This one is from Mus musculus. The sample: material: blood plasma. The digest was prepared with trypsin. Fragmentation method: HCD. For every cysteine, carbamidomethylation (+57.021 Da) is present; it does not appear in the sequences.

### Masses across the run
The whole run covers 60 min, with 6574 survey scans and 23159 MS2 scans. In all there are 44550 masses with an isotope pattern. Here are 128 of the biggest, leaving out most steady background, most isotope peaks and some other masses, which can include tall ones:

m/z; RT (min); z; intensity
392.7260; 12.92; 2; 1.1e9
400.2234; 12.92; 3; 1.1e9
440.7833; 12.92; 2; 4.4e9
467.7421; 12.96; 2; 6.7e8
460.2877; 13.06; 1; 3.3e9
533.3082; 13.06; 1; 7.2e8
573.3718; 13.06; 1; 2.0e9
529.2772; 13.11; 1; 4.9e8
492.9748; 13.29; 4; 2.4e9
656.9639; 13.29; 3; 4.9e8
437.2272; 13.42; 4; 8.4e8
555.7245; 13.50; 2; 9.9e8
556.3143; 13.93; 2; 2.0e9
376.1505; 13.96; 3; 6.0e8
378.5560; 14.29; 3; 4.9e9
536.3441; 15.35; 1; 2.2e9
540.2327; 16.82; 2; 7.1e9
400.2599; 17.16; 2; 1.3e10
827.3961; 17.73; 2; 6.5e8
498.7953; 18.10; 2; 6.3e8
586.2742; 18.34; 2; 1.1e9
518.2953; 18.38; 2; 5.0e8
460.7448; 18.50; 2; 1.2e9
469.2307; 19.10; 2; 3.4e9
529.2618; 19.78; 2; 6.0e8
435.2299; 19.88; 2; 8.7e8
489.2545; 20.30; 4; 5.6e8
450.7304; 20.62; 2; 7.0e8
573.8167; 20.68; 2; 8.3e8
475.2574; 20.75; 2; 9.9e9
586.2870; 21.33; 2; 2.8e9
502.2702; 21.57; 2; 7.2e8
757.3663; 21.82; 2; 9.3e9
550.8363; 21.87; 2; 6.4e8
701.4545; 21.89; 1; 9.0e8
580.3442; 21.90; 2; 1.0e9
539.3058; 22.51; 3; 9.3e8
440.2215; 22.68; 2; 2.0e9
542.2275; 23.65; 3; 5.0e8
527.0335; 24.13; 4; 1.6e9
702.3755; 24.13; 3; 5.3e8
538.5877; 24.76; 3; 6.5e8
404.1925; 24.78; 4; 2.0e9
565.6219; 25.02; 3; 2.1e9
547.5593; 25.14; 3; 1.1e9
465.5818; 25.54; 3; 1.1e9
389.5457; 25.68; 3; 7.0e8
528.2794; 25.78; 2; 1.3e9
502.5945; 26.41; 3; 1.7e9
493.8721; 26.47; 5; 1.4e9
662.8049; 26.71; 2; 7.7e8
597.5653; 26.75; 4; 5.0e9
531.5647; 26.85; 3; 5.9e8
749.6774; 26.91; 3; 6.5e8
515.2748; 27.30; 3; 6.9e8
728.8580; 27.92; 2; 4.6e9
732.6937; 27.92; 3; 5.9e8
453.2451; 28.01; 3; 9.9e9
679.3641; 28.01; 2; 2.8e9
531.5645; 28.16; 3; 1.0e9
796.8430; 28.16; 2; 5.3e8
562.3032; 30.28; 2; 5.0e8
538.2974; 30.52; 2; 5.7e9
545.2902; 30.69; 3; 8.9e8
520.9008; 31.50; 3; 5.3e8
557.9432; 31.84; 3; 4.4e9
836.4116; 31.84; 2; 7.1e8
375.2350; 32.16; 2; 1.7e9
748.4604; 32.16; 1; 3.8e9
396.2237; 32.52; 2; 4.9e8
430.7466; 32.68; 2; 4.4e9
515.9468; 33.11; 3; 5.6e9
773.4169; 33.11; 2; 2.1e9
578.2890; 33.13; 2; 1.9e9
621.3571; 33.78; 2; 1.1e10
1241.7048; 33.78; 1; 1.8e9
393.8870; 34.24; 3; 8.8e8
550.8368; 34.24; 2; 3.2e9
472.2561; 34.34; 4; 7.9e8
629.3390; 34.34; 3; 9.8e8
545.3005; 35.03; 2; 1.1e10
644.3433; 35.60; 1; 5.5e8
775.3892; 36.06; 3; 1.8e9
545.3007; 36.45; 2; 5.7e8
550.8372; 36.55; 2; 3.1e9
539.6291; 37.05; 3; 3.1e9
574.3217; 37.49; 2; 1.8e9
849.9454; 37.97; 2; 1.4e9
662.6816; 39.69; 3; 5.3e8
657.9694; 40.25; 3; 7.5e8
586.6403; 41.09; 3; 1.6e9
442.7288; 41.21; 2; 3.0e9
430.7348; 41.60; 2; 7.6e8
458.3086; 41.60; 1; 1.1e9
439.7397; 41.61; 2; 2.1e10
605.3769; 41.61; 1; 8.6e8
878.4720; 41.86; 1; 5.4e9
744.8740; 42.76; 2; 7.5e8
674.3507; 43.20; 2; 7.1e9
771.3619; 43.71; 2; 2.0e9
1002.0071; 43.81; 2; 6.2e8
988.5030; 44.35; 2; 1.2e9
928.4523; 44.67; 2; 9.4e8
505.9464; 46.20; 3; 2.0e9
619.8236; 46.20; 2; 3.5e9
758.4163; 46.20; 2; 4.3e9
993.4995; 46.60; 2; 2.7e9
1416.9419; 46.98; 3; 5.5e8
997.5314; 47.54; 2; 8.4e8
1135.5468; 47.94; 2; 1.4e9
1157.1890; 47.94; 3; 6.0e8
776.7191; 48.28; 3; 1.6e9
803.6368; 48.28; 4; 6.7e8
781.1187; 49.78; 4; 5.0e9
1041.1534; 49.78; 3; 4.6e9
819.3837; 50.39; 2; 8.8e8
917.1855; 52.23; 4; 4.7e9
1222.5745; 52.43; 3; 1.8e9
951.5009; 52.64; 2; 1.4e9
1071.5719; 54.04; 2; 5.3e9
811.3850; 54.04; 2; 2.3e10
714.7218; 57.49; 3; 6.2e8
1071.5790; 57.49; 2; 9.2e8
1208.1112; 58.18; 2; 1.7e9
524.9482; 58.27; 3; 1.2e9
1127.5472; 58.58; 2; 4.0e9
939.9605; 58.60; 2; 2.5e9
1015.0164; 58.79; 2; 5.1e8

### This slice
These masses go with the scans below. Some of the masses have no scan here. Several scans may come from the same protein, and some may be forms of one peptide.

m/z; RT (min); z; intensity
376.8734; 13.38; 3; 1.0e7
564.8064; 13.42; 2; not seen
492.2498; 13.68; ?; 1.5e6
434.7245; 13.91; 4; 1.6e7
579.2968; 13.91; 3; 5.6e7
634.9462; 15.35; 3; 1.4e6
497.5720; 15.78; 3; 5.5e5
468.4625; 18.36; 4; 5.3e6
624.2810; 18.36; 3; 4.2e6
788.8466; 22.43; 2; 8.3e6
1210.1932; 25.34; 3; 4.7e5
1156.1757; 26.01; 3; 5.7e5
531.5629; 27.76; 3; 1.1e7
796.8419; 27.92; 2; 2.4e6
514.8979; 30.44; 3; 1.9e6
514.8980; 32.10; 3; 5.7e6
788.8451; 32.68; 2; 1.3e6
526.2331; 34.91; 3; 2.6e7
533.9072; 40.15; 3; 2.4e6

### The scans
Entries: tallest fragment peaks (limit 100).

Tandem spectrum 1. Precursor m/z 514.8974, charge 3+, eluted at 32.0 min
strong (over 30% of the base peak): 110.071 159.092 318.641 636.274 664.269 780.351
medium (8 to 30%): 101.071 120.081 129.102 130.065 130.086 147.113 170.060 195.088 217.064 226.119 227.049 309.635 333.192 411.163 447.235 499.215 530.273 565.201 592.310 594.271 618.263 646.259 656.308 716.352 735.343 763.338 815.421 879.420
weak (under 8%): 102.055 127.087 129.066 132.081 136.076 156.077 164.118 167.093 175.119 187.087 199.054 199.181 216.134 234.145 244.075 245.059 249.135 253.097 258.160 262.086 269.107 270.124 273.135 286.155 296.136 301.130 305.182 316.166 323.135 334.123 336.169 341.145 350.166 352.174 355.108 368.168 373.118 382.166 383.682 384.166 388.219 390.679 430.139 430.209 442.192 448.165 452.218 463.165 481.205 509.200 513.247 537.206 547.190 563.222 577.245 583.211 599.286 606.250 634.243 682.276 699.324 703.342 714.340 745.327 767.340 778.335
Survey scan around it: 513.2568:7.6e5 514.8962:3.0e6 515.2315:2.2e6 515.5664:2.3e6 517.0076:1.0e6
Ions assigned: 147.113: y(1) +K; 333.192: y(2) +W; 447.235: y(3) +N; 594.271: y(4) +M(ox); 780.351: y(5) +W; 390.679: y(5)^2; 879.420: y(6) +V; 195.088: b(2) +HG; 296.136: b(3) +T; 411.163: b(4) +D; 565.201: b(6) +D(-h2o)G; 664.269: b(7) +V; 763.338: b(8) +V; 129.102: y(1)-18; 130.086: y(1)-17; 316.166: y(2)-17; 430.209: y(3)-17; 530.273: y(4)-64; 577.245: y(4)-17; 716.352: y(5)-64; 815.421: y(6)-64; 547.190: b(6)-18; 646.259: b(7)-18; 745.327: b(8)-18; 167.093: a(2); 537.206: a(6); 636.274: a(7); 735.343: a(8); 258.160: VW-28 internal; 262.086: M(ox)N internal; 273.135: NW-28 internal; 286.155: VW internal; 301.130: NW internal; 334.123: WM(ox) internal; 448.165: WM(ox)N internal; 634.243: WM(ox)NW internal; 110.071: imm H; 159.092: imm W
Best match: HGTDD(-h2o)GVVWM(ox)NWK
Certainty: 0.80
Other candidates: HGTD(-h2o)DGVVWM(ox)NWK (0.05)
Source protein: Fibrinogen beta chain (Fgb, Q8K0E8)

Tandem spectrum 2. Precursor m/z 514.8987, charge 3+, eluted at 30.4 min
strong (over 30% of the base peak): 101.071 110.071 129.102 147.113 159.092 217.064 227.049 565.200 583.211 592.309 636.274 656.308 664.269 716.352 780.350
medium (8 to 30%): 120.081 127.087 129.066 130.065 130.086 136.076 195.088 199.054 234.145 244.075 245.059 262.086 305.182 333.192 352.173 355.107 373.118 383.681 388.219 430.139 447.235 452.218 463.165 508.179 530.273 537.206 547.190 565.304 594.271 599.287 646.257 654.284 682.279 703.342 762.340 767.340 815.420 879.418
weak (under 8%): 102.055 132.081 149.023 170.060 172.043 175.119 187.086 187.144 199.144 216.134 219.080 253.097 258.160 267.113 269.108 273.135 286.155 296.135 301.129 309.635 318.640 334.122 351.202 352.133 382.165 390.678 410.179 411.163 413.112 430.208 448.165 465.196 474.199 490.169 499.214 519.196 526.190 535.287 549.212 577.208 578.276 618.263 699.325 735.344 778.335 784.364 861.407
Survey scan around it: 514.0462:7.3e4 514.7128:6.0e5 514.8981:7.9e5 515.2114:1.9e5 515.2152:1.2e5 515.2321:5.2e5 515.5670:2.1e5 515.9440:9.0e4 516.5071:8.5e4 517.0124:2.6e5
Ions assigned: none made
Best match: no reliable match

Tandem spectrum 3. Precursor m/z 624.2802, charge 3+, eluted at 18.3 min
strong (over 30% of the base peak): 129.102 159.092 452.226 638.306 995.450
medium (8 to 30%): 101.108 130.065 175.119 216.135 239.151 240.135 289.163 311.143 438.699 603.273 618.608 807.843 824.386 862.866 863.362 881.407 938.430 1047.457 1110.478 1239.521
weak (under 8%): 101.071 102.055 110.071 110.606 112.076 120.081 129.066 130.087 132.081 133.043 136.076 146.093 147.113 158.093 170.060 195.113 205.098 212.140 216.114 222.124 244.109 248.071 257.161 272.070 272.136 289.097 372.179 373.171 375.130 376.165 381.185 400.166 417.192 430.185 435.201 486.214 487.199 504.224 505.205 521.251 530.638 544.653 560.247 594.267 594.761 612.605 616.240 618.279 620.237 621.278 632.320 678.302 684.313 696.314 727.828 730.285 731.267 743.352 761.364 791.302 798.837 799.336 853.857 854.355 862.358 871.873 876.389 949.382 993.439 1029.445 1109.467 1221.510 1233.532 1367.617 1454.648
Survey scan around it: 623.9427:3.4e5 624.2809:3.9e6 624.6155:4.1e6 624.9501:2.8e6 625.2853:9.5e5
Ions assigned: 175.119: y(1) +R; 289.163: y(2) +N; 452.226: y(3) +Y; 638.306: y(4) +W; 824.386: y(5) +W; 881.407: y(6) +G; 938.430: y(7) +G; 995.450: y(8) +G; 1110.478: y(9) +D; 1239.521: y(10) +E; 1367.617: y(11) +K; 684.313: y(11)^2; 1454.648: y(12) +S; 727.828: y(12)^2; 807.843: y(13)^2 +C; 871.873: y(14)^2 +Q; 257.161: b(2) +KQ; 417.192: b(3) +C; 504.224: b(4) +S; 632.320: b(5) +K; 761.364: b(6) +E; 381.185: b(6)^2; 876.389: b(7) +D; 438.699: b(7)^2; 1047.457: b(10) +GGG; 1233.532: b(11) +W; 158.093: y(1)-17; 272.136: y(2)-17; 435.201: y(3)-17; 621.278: y(4)-17; 311.143: y(4)-17^2; 1221.510: y(10)-18; 798.837: y(13)-18^2; 799.336: y(13)-17^2; 862.866: y(14)-18^2; 863.362: y(14)-17^2; 239.151: b(2)-18; 240.135: b(2)-17; 120.081: b(2)-18^2; 400.166: b(3)-17; 486.214: b(4)-18; 487.199: b(4)-17; 743.352: b(6)-18; 372.179: b(6)-18^2; 430.185: b(7)-17^2; 1029.445: b(10)-18; 101.108: a(1); 618.279: p-18^3; 618.608: p-17^3; 216.114: GW-28 internal; 216.135: SK internal; 244.109: GW internal; 248.071: CS internal; 289.097: QC internal; 373.171: KED internal; 376.165: CSK internal; 505.205: CSKE internal; 101.071: imm Q; 102.055: imm E; 133.043: imm C(cam); 136.076: imm Y; 159.092: imm W
Best match: KQCSKEDGGGWWYNR
Certainty: 0.99
Source protein: Fibrinogen beta chain (Fgb, Q8K0E8)

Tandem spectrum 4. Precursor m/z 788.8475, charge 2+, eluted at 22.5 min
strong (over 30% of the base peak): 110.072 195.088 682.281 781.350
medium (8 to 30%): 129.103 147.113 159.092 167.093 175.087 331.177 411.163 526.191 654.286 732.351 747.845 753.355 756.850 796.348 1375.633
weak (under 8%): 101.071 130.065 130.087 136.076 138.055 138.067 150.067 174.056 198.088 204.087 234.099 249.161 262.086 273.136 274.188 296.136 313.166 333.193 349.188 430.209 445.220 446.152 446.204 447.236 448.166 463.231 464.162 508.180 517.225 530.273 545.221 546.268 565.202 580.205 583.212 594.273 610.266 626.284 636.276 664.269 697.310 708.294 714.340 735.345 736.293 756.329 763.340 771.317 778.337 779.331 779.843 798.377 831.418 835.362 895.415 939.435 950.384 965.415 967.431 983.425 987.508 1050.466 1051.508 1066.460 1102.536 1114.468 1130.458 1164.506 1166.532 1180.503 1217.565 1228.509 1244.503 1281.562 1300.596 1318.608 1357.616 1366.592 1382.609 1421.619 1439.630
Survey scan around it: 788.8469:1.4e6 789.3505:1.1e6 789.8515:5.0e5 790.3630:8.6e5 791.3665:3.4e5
Ions assigned: 147.113: y(1) +K; 333.193: y(2) +W; 447.236: y(3) +N; 610.266: y(4) +M(diox); 796.348: y(5) +W; 895.415: y(6) +V; 1051.508: y(8) +GV; 1166.532: y(9) +D; 1281.562: y(10) +D; 1382.609: y(11) +T; 1439.630: y(12) +G; 195.088: b(2) +HG; 296.136: b(3) +T; 411.163: b(4) +D; 526.191: b(5) +D; 583.212: b(6) +G; 682.281: b(7) +V; 781.350: b(8) +V; 967.431: b(9) +W; 1130.458: b(10) +M(diox); 1244.503: b(11) +N; 129.103: y(1)-18; 130.087: y(1)-17; 430.209: y(3)-17; 1421.619: y(12)-18; 508.180: b(5)-18; 565.202: b(6)-18; 664.269: b(7)-18; 763.340: b(8)-18; 167.093: a(2); 654.286: a(7); 753.355: a(8); 939.435: a(9); 779.843: p-18^2; 464.162: WM(diox)N internal; 110.072: imm H; 159.092: imm W
Best match: HGTDDGVVWM(diox)NWK
Certainty: 0.90
Source protein: Fibrinogen beta chain (Fgb, Q8K0E8)

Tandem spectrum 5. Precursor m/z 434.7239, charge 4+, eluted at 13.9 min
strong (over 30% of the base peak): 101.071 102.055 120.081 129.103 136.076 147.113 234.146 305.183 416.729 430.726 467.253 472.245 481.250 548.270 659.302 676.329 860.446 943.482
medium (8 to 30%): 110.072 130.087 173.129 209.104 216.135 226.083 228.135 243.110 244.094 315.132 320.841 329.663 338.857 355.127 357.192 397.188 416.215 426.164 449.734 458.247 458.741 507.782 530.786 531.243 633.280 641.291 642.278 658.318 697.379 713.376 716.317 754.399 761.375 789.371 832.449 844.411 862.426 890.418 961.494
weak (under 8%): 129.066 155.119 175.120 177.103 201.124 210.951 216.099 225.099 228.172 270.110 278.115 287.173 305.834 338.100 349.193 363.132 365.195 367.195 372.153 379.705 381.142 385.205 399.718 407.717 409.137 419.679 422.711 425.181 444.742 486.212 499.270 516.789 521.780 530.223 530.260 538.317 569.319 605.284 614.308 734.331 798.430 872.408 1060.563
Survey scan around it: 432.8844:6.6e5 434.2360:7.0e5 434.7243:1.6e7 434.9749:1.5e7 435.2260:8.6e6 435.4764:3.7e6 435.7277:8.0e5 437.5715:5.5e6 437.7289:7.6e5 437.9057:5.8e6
Ions assigned: 147.113: y(1) +K; 234.146: y(2) +S; 305.183: y(3) +A; 548.270: y(5) +NE; 676.329: y(6) +Q; 228.172: b(2) +VK; 713.376: b(7); 357.192: b(7)^2; 860.446: b(8) +F; 430.726: b(8)^2; 961.494: b(9) +T; 481.250: b(9)^2; 1060.563: b(10) +V; 530.786: b(10)^2; 129.103: y(1)-18; 130.087: y(1)-17; 216.135: y(2)-18; 287.173: y(3)-18; 416.215: y(4)-18; 209.104: y(4)-17^2; 530.260: y(5)-18; 531.243: y(5)-17; 658.318: y(6)-18; 659.302: y(6)-17; 329.663: y(6)-18^2; 943.482: b(9)-18; 472.245: b(9)-18^2; 521.780: b(10)-18^2; 832.449: a(8); 173.129: TV-28 internal; 201.124: TV internal; 216.099: NE-28 internal; 226.083: NE-18 internal; 228.135: VQ internal; 243.110: QN internal; 244.094: NE internal; 278.115: YGG internal; 315.132: NEA internal; 372.153: QNE internal; 425.181: YGGF internal; 101.071: imm Q; 102.055: imm E; 110.072: imm H; 120.081: imm F; 136.076: imm Y
Best match: VKAHYGGFTVQNEASK
Certainty: 0.99
Source protein: Fibrinogen beta chain (Fgb, Q8K0E8)

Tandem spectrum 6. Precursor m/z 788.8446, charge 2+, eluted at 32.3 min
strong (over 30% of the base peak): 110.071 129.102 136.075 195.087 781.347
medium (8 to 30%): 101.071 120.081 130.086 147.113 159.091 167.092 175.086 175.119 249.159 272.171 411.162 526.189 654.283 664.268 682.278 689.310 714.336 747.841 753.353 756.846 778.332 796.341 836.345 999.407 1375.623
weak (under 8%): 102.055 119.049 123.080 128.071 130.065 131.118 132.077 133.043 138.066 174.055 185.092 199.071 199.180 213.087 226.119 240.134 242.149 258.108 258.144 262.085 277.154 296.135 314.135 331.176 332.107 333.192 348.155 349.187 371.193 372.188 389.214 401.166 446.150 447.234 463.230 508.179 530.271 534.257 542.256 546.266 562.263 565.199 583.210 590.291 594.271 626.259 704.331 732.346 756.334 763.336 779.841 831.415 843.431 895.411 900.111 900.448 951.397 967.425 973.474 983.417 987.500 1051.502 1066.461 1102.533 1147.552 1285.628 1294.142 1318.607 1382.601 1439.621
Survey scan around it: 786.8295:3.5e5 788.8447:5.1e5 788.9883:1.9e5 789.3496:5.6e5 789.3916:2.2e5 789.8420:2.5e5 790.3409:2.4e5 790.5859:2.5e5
Ions assigned: 147.113: y(1) +K; 349.187: y(2) +W(ox); 463.230: y(3) +N; 594.271: y(4) +M; 796.341: y(5) +W(ox); 895.411: y(6) +V; 1051.502: y(8) +GV; 1382.601: y(11) +TDD; 1439.621: y(12) +G; 195.087: b(2) +HG; 296.135: b(3) +T; 411.162: b(4) +D; 526.189: b(5) +D; 583.210: b(6) +G; 682.278: b(7) +V; 781.347: b(8) +V; 983.417: b(9) +W(ox); 129.102: y(1)-18; 130.086: y(1)-17; 331.176: y(2)-18; 508.179: b(5)-18; 565.199: b(6)-18; 664.268: b(7)-18; 763.336: b(8)-18; 167.092: a(2); 654.283: a(7); 753.353: a(8); 779.841: p-18^2; 332.107: TDD internal; 371.193: DGVV internal; 110.071: imm H; 159.091: imm W
Best match: HGTDDGVVW(ox)MNW(ox)K
Certainty: 0.45
Other candidates: HGTDDGVVW(ox)M(ox)NWK (0.25); HGTDDGVVWM(ox)NW(ox)K (0.05)
Source protein: Fibrinogen beta chain (Fgb, Q8K0E8), if the peptide is right

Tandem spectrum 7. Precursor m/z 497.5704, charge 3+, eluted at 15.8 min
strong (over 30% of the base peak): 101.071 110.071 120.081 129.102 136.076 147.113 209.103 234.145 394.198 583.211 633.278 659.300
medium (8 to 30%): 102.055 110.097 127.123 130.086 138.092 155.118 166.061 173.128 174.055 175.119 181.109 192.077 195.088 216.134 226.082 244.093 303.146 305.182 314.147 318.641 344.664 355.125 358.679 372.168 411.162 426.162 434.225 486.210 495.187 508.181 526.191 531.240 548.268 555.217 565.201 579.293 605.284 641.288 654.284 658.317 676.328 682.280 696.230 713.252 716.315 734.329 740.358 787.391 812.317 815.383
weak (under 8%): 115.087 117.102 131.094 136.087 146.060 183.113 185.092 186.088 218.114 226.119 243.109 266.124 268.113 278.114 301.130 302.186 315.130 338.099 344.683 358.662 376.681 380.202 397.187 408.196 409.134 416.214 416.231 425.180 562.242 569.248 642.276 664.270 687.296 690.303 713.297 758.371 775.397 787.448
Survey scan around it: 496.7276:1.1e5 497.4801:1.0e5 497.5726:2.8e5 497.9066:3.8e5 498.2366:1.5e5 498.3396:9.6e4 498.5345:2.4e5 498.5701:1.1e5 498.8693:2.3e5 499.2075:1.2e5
Compared with scan 5, this peptide measures about 245.18 Da lighter. Shared peaks include that scan's y(1), y(2), y(3), y(5) and y(6). Moved by the same mass, divided by the ion's charge: scan 5's b(9) to 716.315 (b(7) here), b(9)^2 to 358.662 (b(7)^2 here), b(10) to 815.383 (b(8) here), b(10)^2 to 408.196 (b(8)^2 here).
Ions assigned: 147.113: y(1) +K; 234.145: y(2) +S; 305.182: y(3) +A; 434.225: y(4) +E; 548.268: y(5) +N; 676.328: y(6) +Q; 775.397: y(7) +V; 209.103: b(2) +AH; 372.168: b(3) +Y; 486.210: b(5) +GG; 633.278: b(6) +F; 716.315: b(7) +T(-h2o); 358.662: b(7)^2; 815.383: b(8) +V; 408.196: b(8)^2; 129.102: y(1)-18; 130.086: y(1)-17; 216.134: y(2)-18; 416.214: y(4)-18; 531.240: y(5)-17; 266.124: y(5)-17^2; 658.317: y(6)-18; 659.300: y(6)-17; 758.371: y(7)-17; 181.109: a(2); 605.284: a(6); 787.391: a(8); 155.118: T(-h2o)V-28 internal; 183.113: T(-h2o)V internal; 226.082: NE-18 internal; 243.109: QN internal; 244.093: NE internal; 278.114: YGG internal; 301.130: HY internal; 315.130: NEA internal; 425.180: YGGF internal; 101.071: imm Q; 102.055: imm E; 110.071: imm H; 120.081: imm F; 136.076: imm Y
Best match: AHYGGFT(-h2o)VQNEASK
Certainty: 0.90
Source protein: Fibrinogen beta chain (Fgb, Q8K0E8)

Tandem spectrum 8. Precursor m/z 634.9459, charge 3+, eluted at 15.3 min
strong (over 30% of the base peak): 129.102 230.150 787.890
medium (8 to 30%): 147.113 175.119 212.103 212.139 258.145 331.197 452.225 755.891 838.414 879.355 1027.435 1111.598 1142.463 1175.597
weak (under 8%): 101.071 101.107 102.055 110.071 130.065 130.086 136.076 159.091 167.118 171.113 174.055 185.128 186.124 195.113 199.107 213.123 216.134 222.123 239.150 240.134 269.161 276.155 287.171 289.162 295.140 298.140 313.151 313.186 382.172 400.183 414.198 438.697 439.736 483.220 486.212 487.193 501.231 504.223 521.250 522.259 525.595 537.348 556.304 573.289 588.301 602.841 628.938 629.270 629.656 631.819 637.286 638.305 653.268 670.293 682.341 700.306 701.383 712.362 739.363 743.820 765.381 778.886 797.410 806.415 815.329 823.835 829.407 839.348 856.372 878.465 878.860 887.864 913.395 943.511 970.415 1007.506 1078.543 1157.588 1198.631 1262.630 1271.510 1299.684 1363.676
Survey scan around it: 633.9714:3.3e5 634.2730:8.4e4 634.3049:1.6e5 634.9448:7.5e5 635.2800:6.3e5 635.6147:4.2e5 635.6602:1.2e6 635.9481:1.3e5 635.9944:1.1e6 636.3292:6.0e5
Relative to scan 3, this peptide measures about 32.00 Da heavier. The peaks in common include that scan's b(4), b(7)^2, y(1), y(2) and y(3). Moved by the same mass: scan 3's y(4) to 670.293, y(5) to 856.372, y(6) to 913.395, y(7) to 970.415, y(8) to 1027.435.
Ions assigned: 175.119: y(1) +R; 289.162: y(2) +N; 452.225: y(3) +Y; 670.293: y(4) +W(diox); 856.372: y(5) +W; 913.395: y(6) +G; 970.415: y(7) +G; 1027.435: y(8) +G; 1142.463: y(9) +D; 1271.510: y(10) +E; 700.306: y(11)^2 +K; 743.820: y(12)^2 +S; 823.835: y(13)^2 +C; 887.864: y(14)^2 +Q; 504.223: b(4); 438.697: b(7)^2 +KED; 653.268: y(4)-17; 839.348: y(5)-17; 815.329: y(13)-17^2; 878.860: y(14)-18^2; 879.355: y(14)-17^2; 239.150: b(2)-18; 240.134: b(2)-17; 486.212: b(4)-18; 487.193: b(4)-17; 101.107: a(1); 628.938: p-18^3; 629.270: p-17^3; 101.071: imm Q; 102.055: imm E; 136.076: imm Y; 159.091: imm W
Best match: KQCSKEDGGGWW(diox)YNR
Certainty: 0.80
Other candidates: KQCSKEDGGGW(diox)WYNR (0.05)
Source protein: Fibrinogen beta chain (Fgb, Q8K0E8)

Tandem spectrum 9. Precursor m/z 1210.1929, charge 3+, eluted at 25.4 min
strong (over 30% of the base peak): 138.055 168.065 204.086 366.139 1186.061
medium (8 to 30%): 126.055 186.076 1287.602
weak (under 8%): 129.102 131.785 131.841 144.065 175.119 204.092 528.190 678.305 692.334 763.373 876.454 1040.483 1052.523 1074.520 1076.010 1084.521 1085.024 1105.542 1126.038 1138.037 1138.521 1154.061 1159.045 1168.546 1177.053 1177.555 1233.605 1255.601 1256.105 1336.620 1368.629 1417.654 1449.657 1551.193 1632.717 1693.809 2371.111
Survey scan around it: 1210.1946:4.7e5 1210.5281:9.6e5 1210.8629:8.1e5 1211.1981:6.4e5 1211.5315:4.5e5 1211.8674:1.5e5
Ions assigned: 175.119: y(1) +R; 692.334: b(7); 763.373: b(8) +A; 876.454: b(9) +L; 1138.521: b(11) +M(ox)D; 1693.809: b(17); 1074.520: b(11)-64; 138.055: oxonium HexNAc fragment; 144.065: oxonium HexNAc fragment; 168.065: oxonium HexNAc-2H2O; 186.076: oxonium HexNAc-H2O; 204.086: oxonium HexNAc; 366.139: oxonium HexHexNAc; 528.190: oxonium Hex2HexNAc; 1084.521: Y0^2; 1186.061: Y1^2; 1287.602: Y2^2; 1368.629: Y3^2; 1449.657: Y4^2; 2371.111: Y1; 1085.024: Y0^2+i
Best match: YKGTAGNALM(ox)DGASQLVGEN(HexNAc4Hex4)R
Certainty: 0.90
Source protein: Fibrinogen beta chain (Fgb, Q8K0E8)

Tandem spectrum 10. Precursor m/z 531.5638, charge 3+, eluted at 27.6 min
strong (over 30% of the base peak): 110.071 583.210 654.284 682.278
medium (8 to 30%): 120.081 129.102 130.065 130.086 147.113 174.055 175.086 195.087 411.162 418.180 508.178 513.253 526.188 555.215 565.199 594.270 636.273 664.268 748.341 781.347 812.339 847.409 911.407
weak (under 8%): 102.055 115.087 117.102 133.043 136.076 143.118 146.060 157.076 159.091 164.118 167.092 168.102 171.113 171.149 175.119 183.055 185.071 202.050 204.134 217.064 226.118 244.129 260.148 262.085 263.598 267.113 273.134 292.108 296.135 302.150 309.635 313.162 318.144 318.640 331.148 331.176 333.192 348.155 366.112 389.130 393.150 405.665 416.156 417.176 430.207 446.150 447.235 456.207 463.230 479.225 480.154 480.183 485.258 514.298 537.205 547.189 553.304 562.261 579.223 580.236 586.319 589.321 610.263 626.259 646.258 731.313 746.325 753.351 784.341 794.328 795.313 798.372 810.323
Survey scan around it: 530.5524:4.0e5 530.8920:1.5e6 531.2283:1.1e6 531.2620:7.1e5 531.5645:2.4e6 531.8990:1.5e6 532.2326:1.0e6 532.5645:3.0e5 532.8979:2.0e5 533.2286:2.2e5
Compared with scan 4, this peptide measures about 15.99 Da heavier. Shared peaks include scan 4's b(4), b(5), b(6), b(7), b(8), y(1), y(2) and y(3). Moved by the same mass: that scan's y(5) to 812.339, y(6) to 911.407.
Ions assigned: 147.113: y(1) +K; 333.192: y(2) +W; 447.235: y(3) +N; 594.270: y(4) +M(ox); 812.339: y(5) +W(diox); 911.407: y(6) +V; 456.207: y(6)^2; 195.087: b(2) +HG; 296.135: b(3) +T; 411.162: b(4) +D; 526.188: b(5) +D; 263.598: b(5)^2; 583.210: b(6) +G; 292.108: b(6)^2; 682.278: b(7) +V; 781.347: b(8) +V; 129.102: y(1)-18; 130.086: y(1)-17; 430.207: y(3)-17; 748.341: y(5)-64; 795.313: y(5)-17; 847.409: y(6)-64; 393.150: b(4)-18; 508.178: b(5)-18; 565.199: b(6)-18; 664.268: b(7)-18; 167.092: a(2); 555.215: a(6); 654.284: a(7); 753.351: a(8); 262.085: M(ox)N internal; 318.144: VW(diox) internal; 366.112: W(diox)M(ox) internal; 389.130: GTDD internal; 480.154: W(diox)M(ox)N internal; 579.223: VW(diox)M(ox)N internal; 110.071: imm H; 159.091: imm W
Best match: HGTDDGVVW(diox)M(ox)NWK
Certainty: 0.90
Source protein: Fibrinogen beta chain (Fgb, Q8K0E8)

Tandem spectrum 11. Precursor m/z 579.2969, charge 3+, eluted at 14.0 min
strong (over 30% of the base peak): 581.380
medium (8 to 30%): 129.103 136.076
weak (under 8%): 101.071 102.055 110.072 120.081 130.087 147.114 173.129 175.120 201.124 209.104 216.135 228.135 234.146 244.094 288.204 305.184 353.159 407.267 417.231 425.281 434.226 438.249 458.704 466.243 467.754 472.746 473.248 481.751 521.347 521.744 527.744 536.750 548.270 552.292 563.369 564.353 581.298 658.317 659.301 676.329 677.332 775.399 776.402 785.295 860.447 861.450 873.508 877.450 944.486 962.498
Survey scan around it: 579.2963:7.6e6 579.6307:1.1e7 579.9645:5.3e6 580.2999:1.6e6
Same neutral mass as scan 5, in a different charge state and at about the same time. Shared peaks include scan 5's b(8), y(1), y(2), y(3), y(5) and y(6).
Ions assigned: 147.114: y(1) +K; 234.146: y(2) +S; 305.184: y(3) +A; 434.226: y(4) +E; 548.270: y(5) +N; 676.329: y(6) +Q; 775.399: y(7) +V; 860.447: b(8); 129.103: y(1)-18; 130.087: y(1)-17; 216.135: y(2)-18; 209.104: y(4)-17^2; 658.317: y(6)-18; 659.301: y(6)-17; 101.071: imm Q; 102.055: imm E; 110.072: imm H; 120.081: imm F; 136.076: imm Y
Best match: VKAHYGGFTVQNEASK
Certainty: 0.99
Source protein: Fibrinogen beta chain (Fgb, Q8K0E8)

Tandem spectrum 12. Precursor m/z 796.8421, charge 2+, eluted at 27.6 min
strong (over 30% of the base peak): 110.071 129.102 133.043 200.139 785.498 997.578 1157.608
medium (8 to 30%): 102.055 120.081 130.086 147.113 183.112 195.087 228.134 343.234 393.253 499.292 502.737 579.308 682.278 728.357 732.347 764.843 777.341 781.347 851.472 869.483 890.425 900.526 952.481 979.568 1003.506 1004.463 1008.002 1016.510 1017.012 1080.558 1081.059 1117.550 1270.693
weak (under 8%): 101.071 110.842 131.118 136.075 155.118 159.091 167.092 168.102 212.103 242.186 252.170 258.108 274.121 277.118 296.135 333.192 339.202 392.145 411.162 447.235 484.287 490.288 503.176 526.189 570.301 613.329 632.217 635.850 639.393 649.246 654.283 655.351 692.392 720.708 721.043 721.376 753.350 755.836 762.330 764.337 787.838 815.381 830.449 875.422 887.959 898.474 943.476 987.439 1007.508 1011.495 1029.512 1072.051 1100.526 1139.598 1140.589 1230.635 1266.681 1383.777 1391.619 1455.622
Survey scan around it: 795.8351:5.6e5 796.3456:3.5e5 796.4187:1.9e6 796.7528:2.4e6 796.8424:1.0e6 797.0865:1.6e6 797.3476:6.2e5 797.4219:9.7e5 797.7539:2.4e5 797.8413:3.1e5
The same neutral mass as scan 10, at another charge and at about the same time. The peaks in common include that scan's b(3), b(4), b(5), b(7), b(8), y(1), y(2) and y(3).
Ions assigned: 147.113: y(1) +K; 333.192: y(2) +W; 447.235: y(3) +N; 1455.622: y(12); 195.087: b(2) +HG; 296.135: b(3) +T; 411.162: b(4) +D; 526.189: b(5) +D; 682.278: b(7) +GV; 781.347: b(8) +V; 129.102: y(1)-18; 130.086: y(1)-17; 1391.619: y(12)-64; 167.092: a(2); 654.283: a(7); 753.350: a(8); 764.843: p-64^2; 787.838: p-18^2; 110.071: imm H; 159.091: imm W
Best match: HGTDDGVVW(diox)M(ox)NWK
Certainty: 0.75
Source protein: Fibrinogen beta chain (Fgb, Q8K0E8), if the peptide is right

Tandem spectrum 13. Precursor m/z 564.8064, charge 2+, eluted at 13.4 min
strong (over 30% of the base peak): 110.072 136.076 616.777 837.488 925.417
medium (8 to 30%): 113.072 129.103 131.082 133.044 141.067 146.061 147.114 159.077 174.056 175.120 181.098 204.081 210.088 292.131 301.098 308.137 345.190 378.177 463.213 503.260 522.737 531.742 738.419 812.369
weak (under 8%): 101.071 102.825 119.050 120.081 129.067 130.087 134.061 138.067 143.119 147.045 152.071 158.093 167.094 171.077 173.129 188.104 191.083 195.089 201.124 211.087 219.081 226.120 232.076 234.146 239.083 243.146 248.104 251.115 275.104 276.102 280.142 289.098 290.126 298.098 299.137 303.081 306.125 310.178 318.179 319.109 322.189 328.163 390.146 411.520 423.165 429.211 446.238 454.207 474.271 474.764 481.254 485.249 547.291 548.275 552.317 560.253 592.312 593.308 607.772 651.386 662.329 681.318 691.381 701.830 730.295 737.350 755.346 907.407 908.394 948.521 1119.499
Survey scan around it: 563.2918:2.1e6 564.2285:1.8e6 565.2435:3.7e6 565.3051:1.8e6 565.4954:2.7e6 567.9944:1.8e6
Ions assigned: 147.114: y(1) +K; 310.178: y(2) +Y; 552.317: y(4) +NK; 651.386: y(5) +V; 738.419: y(6) +S; 837.488: y(7) +V; 292.131: b(2) +YQ; 129.103: y(1)-18; 130.087: y(1)-17; 948.521: y(8)-17; 474.271: y(8)-18^2; 474.764: y(8)-17^2; 275.104: b(2)-17; 101.071: imm Q; 136.076: imm Y
Best match: YQVSVNKYK
Certainty: 0.99
Source protein: Fibrinogen beta chain (Fgb, Q8K0E8)

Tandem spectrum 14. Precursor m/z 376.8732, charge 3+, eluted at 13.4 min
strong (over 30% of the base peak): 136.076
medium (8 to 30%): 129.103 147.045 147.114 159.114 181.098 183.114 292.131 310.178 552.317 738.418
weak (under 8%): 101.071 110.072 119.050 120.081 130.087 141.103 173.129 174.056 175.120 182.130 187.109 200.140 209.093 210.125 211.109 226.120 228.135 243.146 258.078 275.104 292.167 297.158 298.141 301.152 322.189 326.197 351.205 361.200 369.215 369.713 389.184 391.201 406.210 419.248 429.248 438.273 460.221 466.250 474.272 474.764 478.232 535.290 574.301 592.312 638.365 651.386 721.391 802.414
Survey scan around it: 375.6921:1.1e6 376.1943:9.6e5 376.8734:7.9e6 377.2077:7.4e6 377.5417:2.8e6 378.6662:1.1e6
Same neutral mass as scan 13, at another charge and at about the same time. The peaks in common include that scan's b(2), y(1), y(2), y(4), y(5) and y(6).
Ions assigned: 147.114: y(1) +K; 310.178: y(2) +Y; 438.273: y(3) +K; 552.317: y(4) +N; 651.386: y(5) +V; 326.197: y(5)^2; 738.418: y(6) +S; 369.713: y(6)^2; 419.248: y(7)^2 +V; 292.131: b(2) +YQ; 391.201: b(3) +V; 478.232: b(4) +S; 129.103: y(1)-18; 130.087: y(1)-17; 292.167: y(2)-18; 535.290: y(4)-17; 721.391: y(6)-17; 361.200: y(6)-17^2; 474.272: y(8)-18^2; 474.764: y(8)-17^2; 275.104: b(2)-17; 460.221: b(4)-18; 802.414: b(7)-17; 159.114: VS-28 internal; 187.109: VS internal; 200.140: QV-28 internal; 228.135: QV internal; 243.146: NK internal; 301.152: SVN internal; 406.210: NKY internal; 429.248: SVNK internal; 101.071: imm Q; 136.076: imm Y
Best match: YQVSVNKYK
Certainty: 0.99
Source protein: Fibrinogen beta chain (Fgb, Q8K0E8)

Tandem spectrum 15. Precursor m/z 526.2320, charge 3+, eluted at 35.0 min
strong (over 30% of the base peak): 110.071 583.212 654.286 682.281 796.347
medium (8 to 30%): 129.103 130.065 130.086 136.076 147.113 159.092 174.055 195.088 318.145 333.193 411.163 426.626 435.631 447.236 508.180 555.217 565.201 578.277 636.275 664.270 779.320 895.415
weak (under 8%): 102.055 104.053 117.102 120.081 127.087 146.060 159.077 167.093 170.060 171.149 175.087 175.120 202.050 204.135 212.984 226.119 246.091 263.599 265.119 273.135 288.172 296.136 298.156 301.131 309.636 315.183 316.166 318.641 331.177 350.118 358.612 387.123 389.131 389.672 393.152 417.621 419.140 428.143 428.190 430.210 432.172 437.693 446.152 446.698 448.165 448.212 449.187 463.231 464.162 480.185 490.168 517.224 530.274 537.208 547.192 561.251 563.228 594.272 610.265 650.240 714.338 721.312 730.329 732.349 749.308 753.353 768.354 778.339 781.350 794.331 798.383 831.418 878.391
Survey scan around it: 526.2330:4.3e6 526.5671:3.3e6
Same neutral mass as scan 4, at another charge, but 12 min later. A modification may sit on another residue here, which would move the fragments between the two sites. Shared peaks include scan 4's b(6), b(7), b(8), y(1), y(2), y(3), y(5) and y(6).
Ions assigned: 147.113: y(1) +K; 333.193: y(2) +W; 447.236: y(3) +N; 578.277: y(4) +M; 796.347: y(5) +W(diox); 895.415: y(6) +V; 448.212: y(6)^2; 195.088: b(2) +HG; 296.136: b(3) +T; 411.163: b(4) +D; 263.599: b(5)^2 +D; 583.212: b(6) +G; 682.281: b(7) +V; 781.350: b(8) +V; 129.103: y(1)-18; 130.086: y(1)-17; 315.183: y(2)-18; 316.166: y(2)-17; 430.210: y(3)-17; 561.251: y(4)-17; 779.320: y(5)-17; 878.391: y(6)-17; 393.152: b(4)-18; 508.180: b(5)-18; 565.201: b(6)-18; 664.270: b(7)-18; 167.093: a(2); 555.217: a(6); 654.286: a(7); 753.353: a(8); 159.077: GT internal; 246.091: MN internal; 273.135: NW-28 internal; 301.131: NW internal; 318.145: VW(diox) internal; 350.118: W(diox)M internal; 389.131: GTDD internal; 432.172: MNW internal; 449.187: VW(diox)M internal; 464.162: W(diox)MN internal; 563.228: VW(diox)MN internal; 650.240: W(diox)MNW internal; 104.053: imm M; 110.071: imm H; 159.092: imm W
Best match: HGTDDGVVW(diox)MNWK
Certainty: 0.90
Source protein: Fibrinogen beta chain (Fgb, Q8K0E8)

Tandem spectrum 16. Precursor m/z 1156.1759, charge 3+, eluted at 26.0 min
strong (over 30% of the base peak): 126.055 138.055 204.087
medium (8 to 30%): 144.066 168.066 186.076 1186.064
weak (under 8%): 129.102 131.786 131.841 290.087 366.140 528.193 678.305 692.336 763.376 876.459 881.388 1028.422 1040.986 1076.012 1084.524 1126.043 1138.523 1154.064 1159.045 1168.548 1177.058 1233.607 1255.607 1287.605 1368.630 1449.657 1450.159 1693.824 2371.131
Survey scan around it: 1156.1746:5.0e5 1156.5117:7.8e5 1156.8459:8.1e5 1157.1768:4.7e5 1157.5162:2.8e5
Ions assigned: 692.336: b(7); 763.376: b(8) +A; 876.459: b(9) +L; 1138.523: b(11) +M(ox)D; 1693.824: b(17); 138.055: oxonium HexNAc fragment; 144.066: oxonium HexNAc fragment; 168.066: oxonium HexNAc-2H2O; 186.076: oxonium HexNAc-H2O; 204.087: oxonium HexNAc; 366.140: oxonium HexHexNAc; 528.193: oxonium Hex2HexNAc; 1084.524: Y0^2; 1186.064: Y1^2; 1287.605: Y2^2; 1368.630: Y3^2; 1449.657: Y4^2; 2371.131: Y1; 1450.159: Y4^2+i
Best match: YKGTAGNALM(ox)DGASQLVGEN(HexNAc4Hex3)R
Certainty: 0.90
Source protein: Fibrinogen beta chain (Fgb, Q8K0E8)

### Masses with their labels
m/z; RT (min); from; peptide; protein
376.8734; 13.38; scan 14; YQVSVNKYK; Fgb
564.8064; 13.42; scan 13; YQVSVNKYK; Fgb
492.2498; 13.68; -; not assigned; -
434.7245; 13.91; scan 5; VKAHYGGFTVQNEASK; Fgb
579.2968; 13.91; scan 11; VKAHYGGFTVQNEASK; Fgb
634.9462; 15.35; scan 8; KQCSKEDGGGWW(diox)YNR (site uncertain); Fgb
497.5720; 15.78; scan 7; AHYGGFT(-h2o)VQNEASK; Fgb
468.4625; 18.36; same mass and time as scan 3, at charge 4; KQCSKEDGGGWWYNR; Fgb
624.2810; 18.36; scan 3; KQCSKEDGGGWWYNR; Fgb
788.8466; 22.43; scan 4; HGTDDGVVWM(diox)NWK; Fgb
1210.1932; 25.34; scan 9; YKGTAGNALM(ox)DGASQLVGEN(HexNAc4Hex4)R; Fgb
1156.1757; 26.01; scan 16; YKGTAGNALM(ox)DGASQLVGEN(HexNAc4Hex3)R; Fgb
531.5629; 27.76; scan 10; HGTDDGVVW(diox)M(ox)NWK; Fgb
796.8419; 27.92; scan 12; HGTDDGVVW(diox)M(ox)NWK (uncertain); Fgb, if the peptide is right
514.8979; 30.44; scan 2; not assigned; -
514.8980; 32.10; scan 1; HGTDD(-h2o)GVVWM(ox)NWK (site uncertain); Fgb
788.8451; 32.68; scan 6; HGTDDGVVW(ox)MNW(ox)K (only a guess); Fgb, if the peptide is right
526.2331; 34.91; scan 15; HGTDDGVVW(diox)MNWK; Fgb
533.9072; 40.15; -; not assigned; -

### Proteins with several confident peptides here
- Scans 1, 3, 4, 5, 7, 8, 9, 10, 11, 13, 14, 15 and 16: 6 peptides of Fibrinogen beta chain (Fgb, Q8K0E8). These scans cover residues 342-385, 412-426 and 449-461 of its 481 residues. Scans 6 and 12 may belong here too.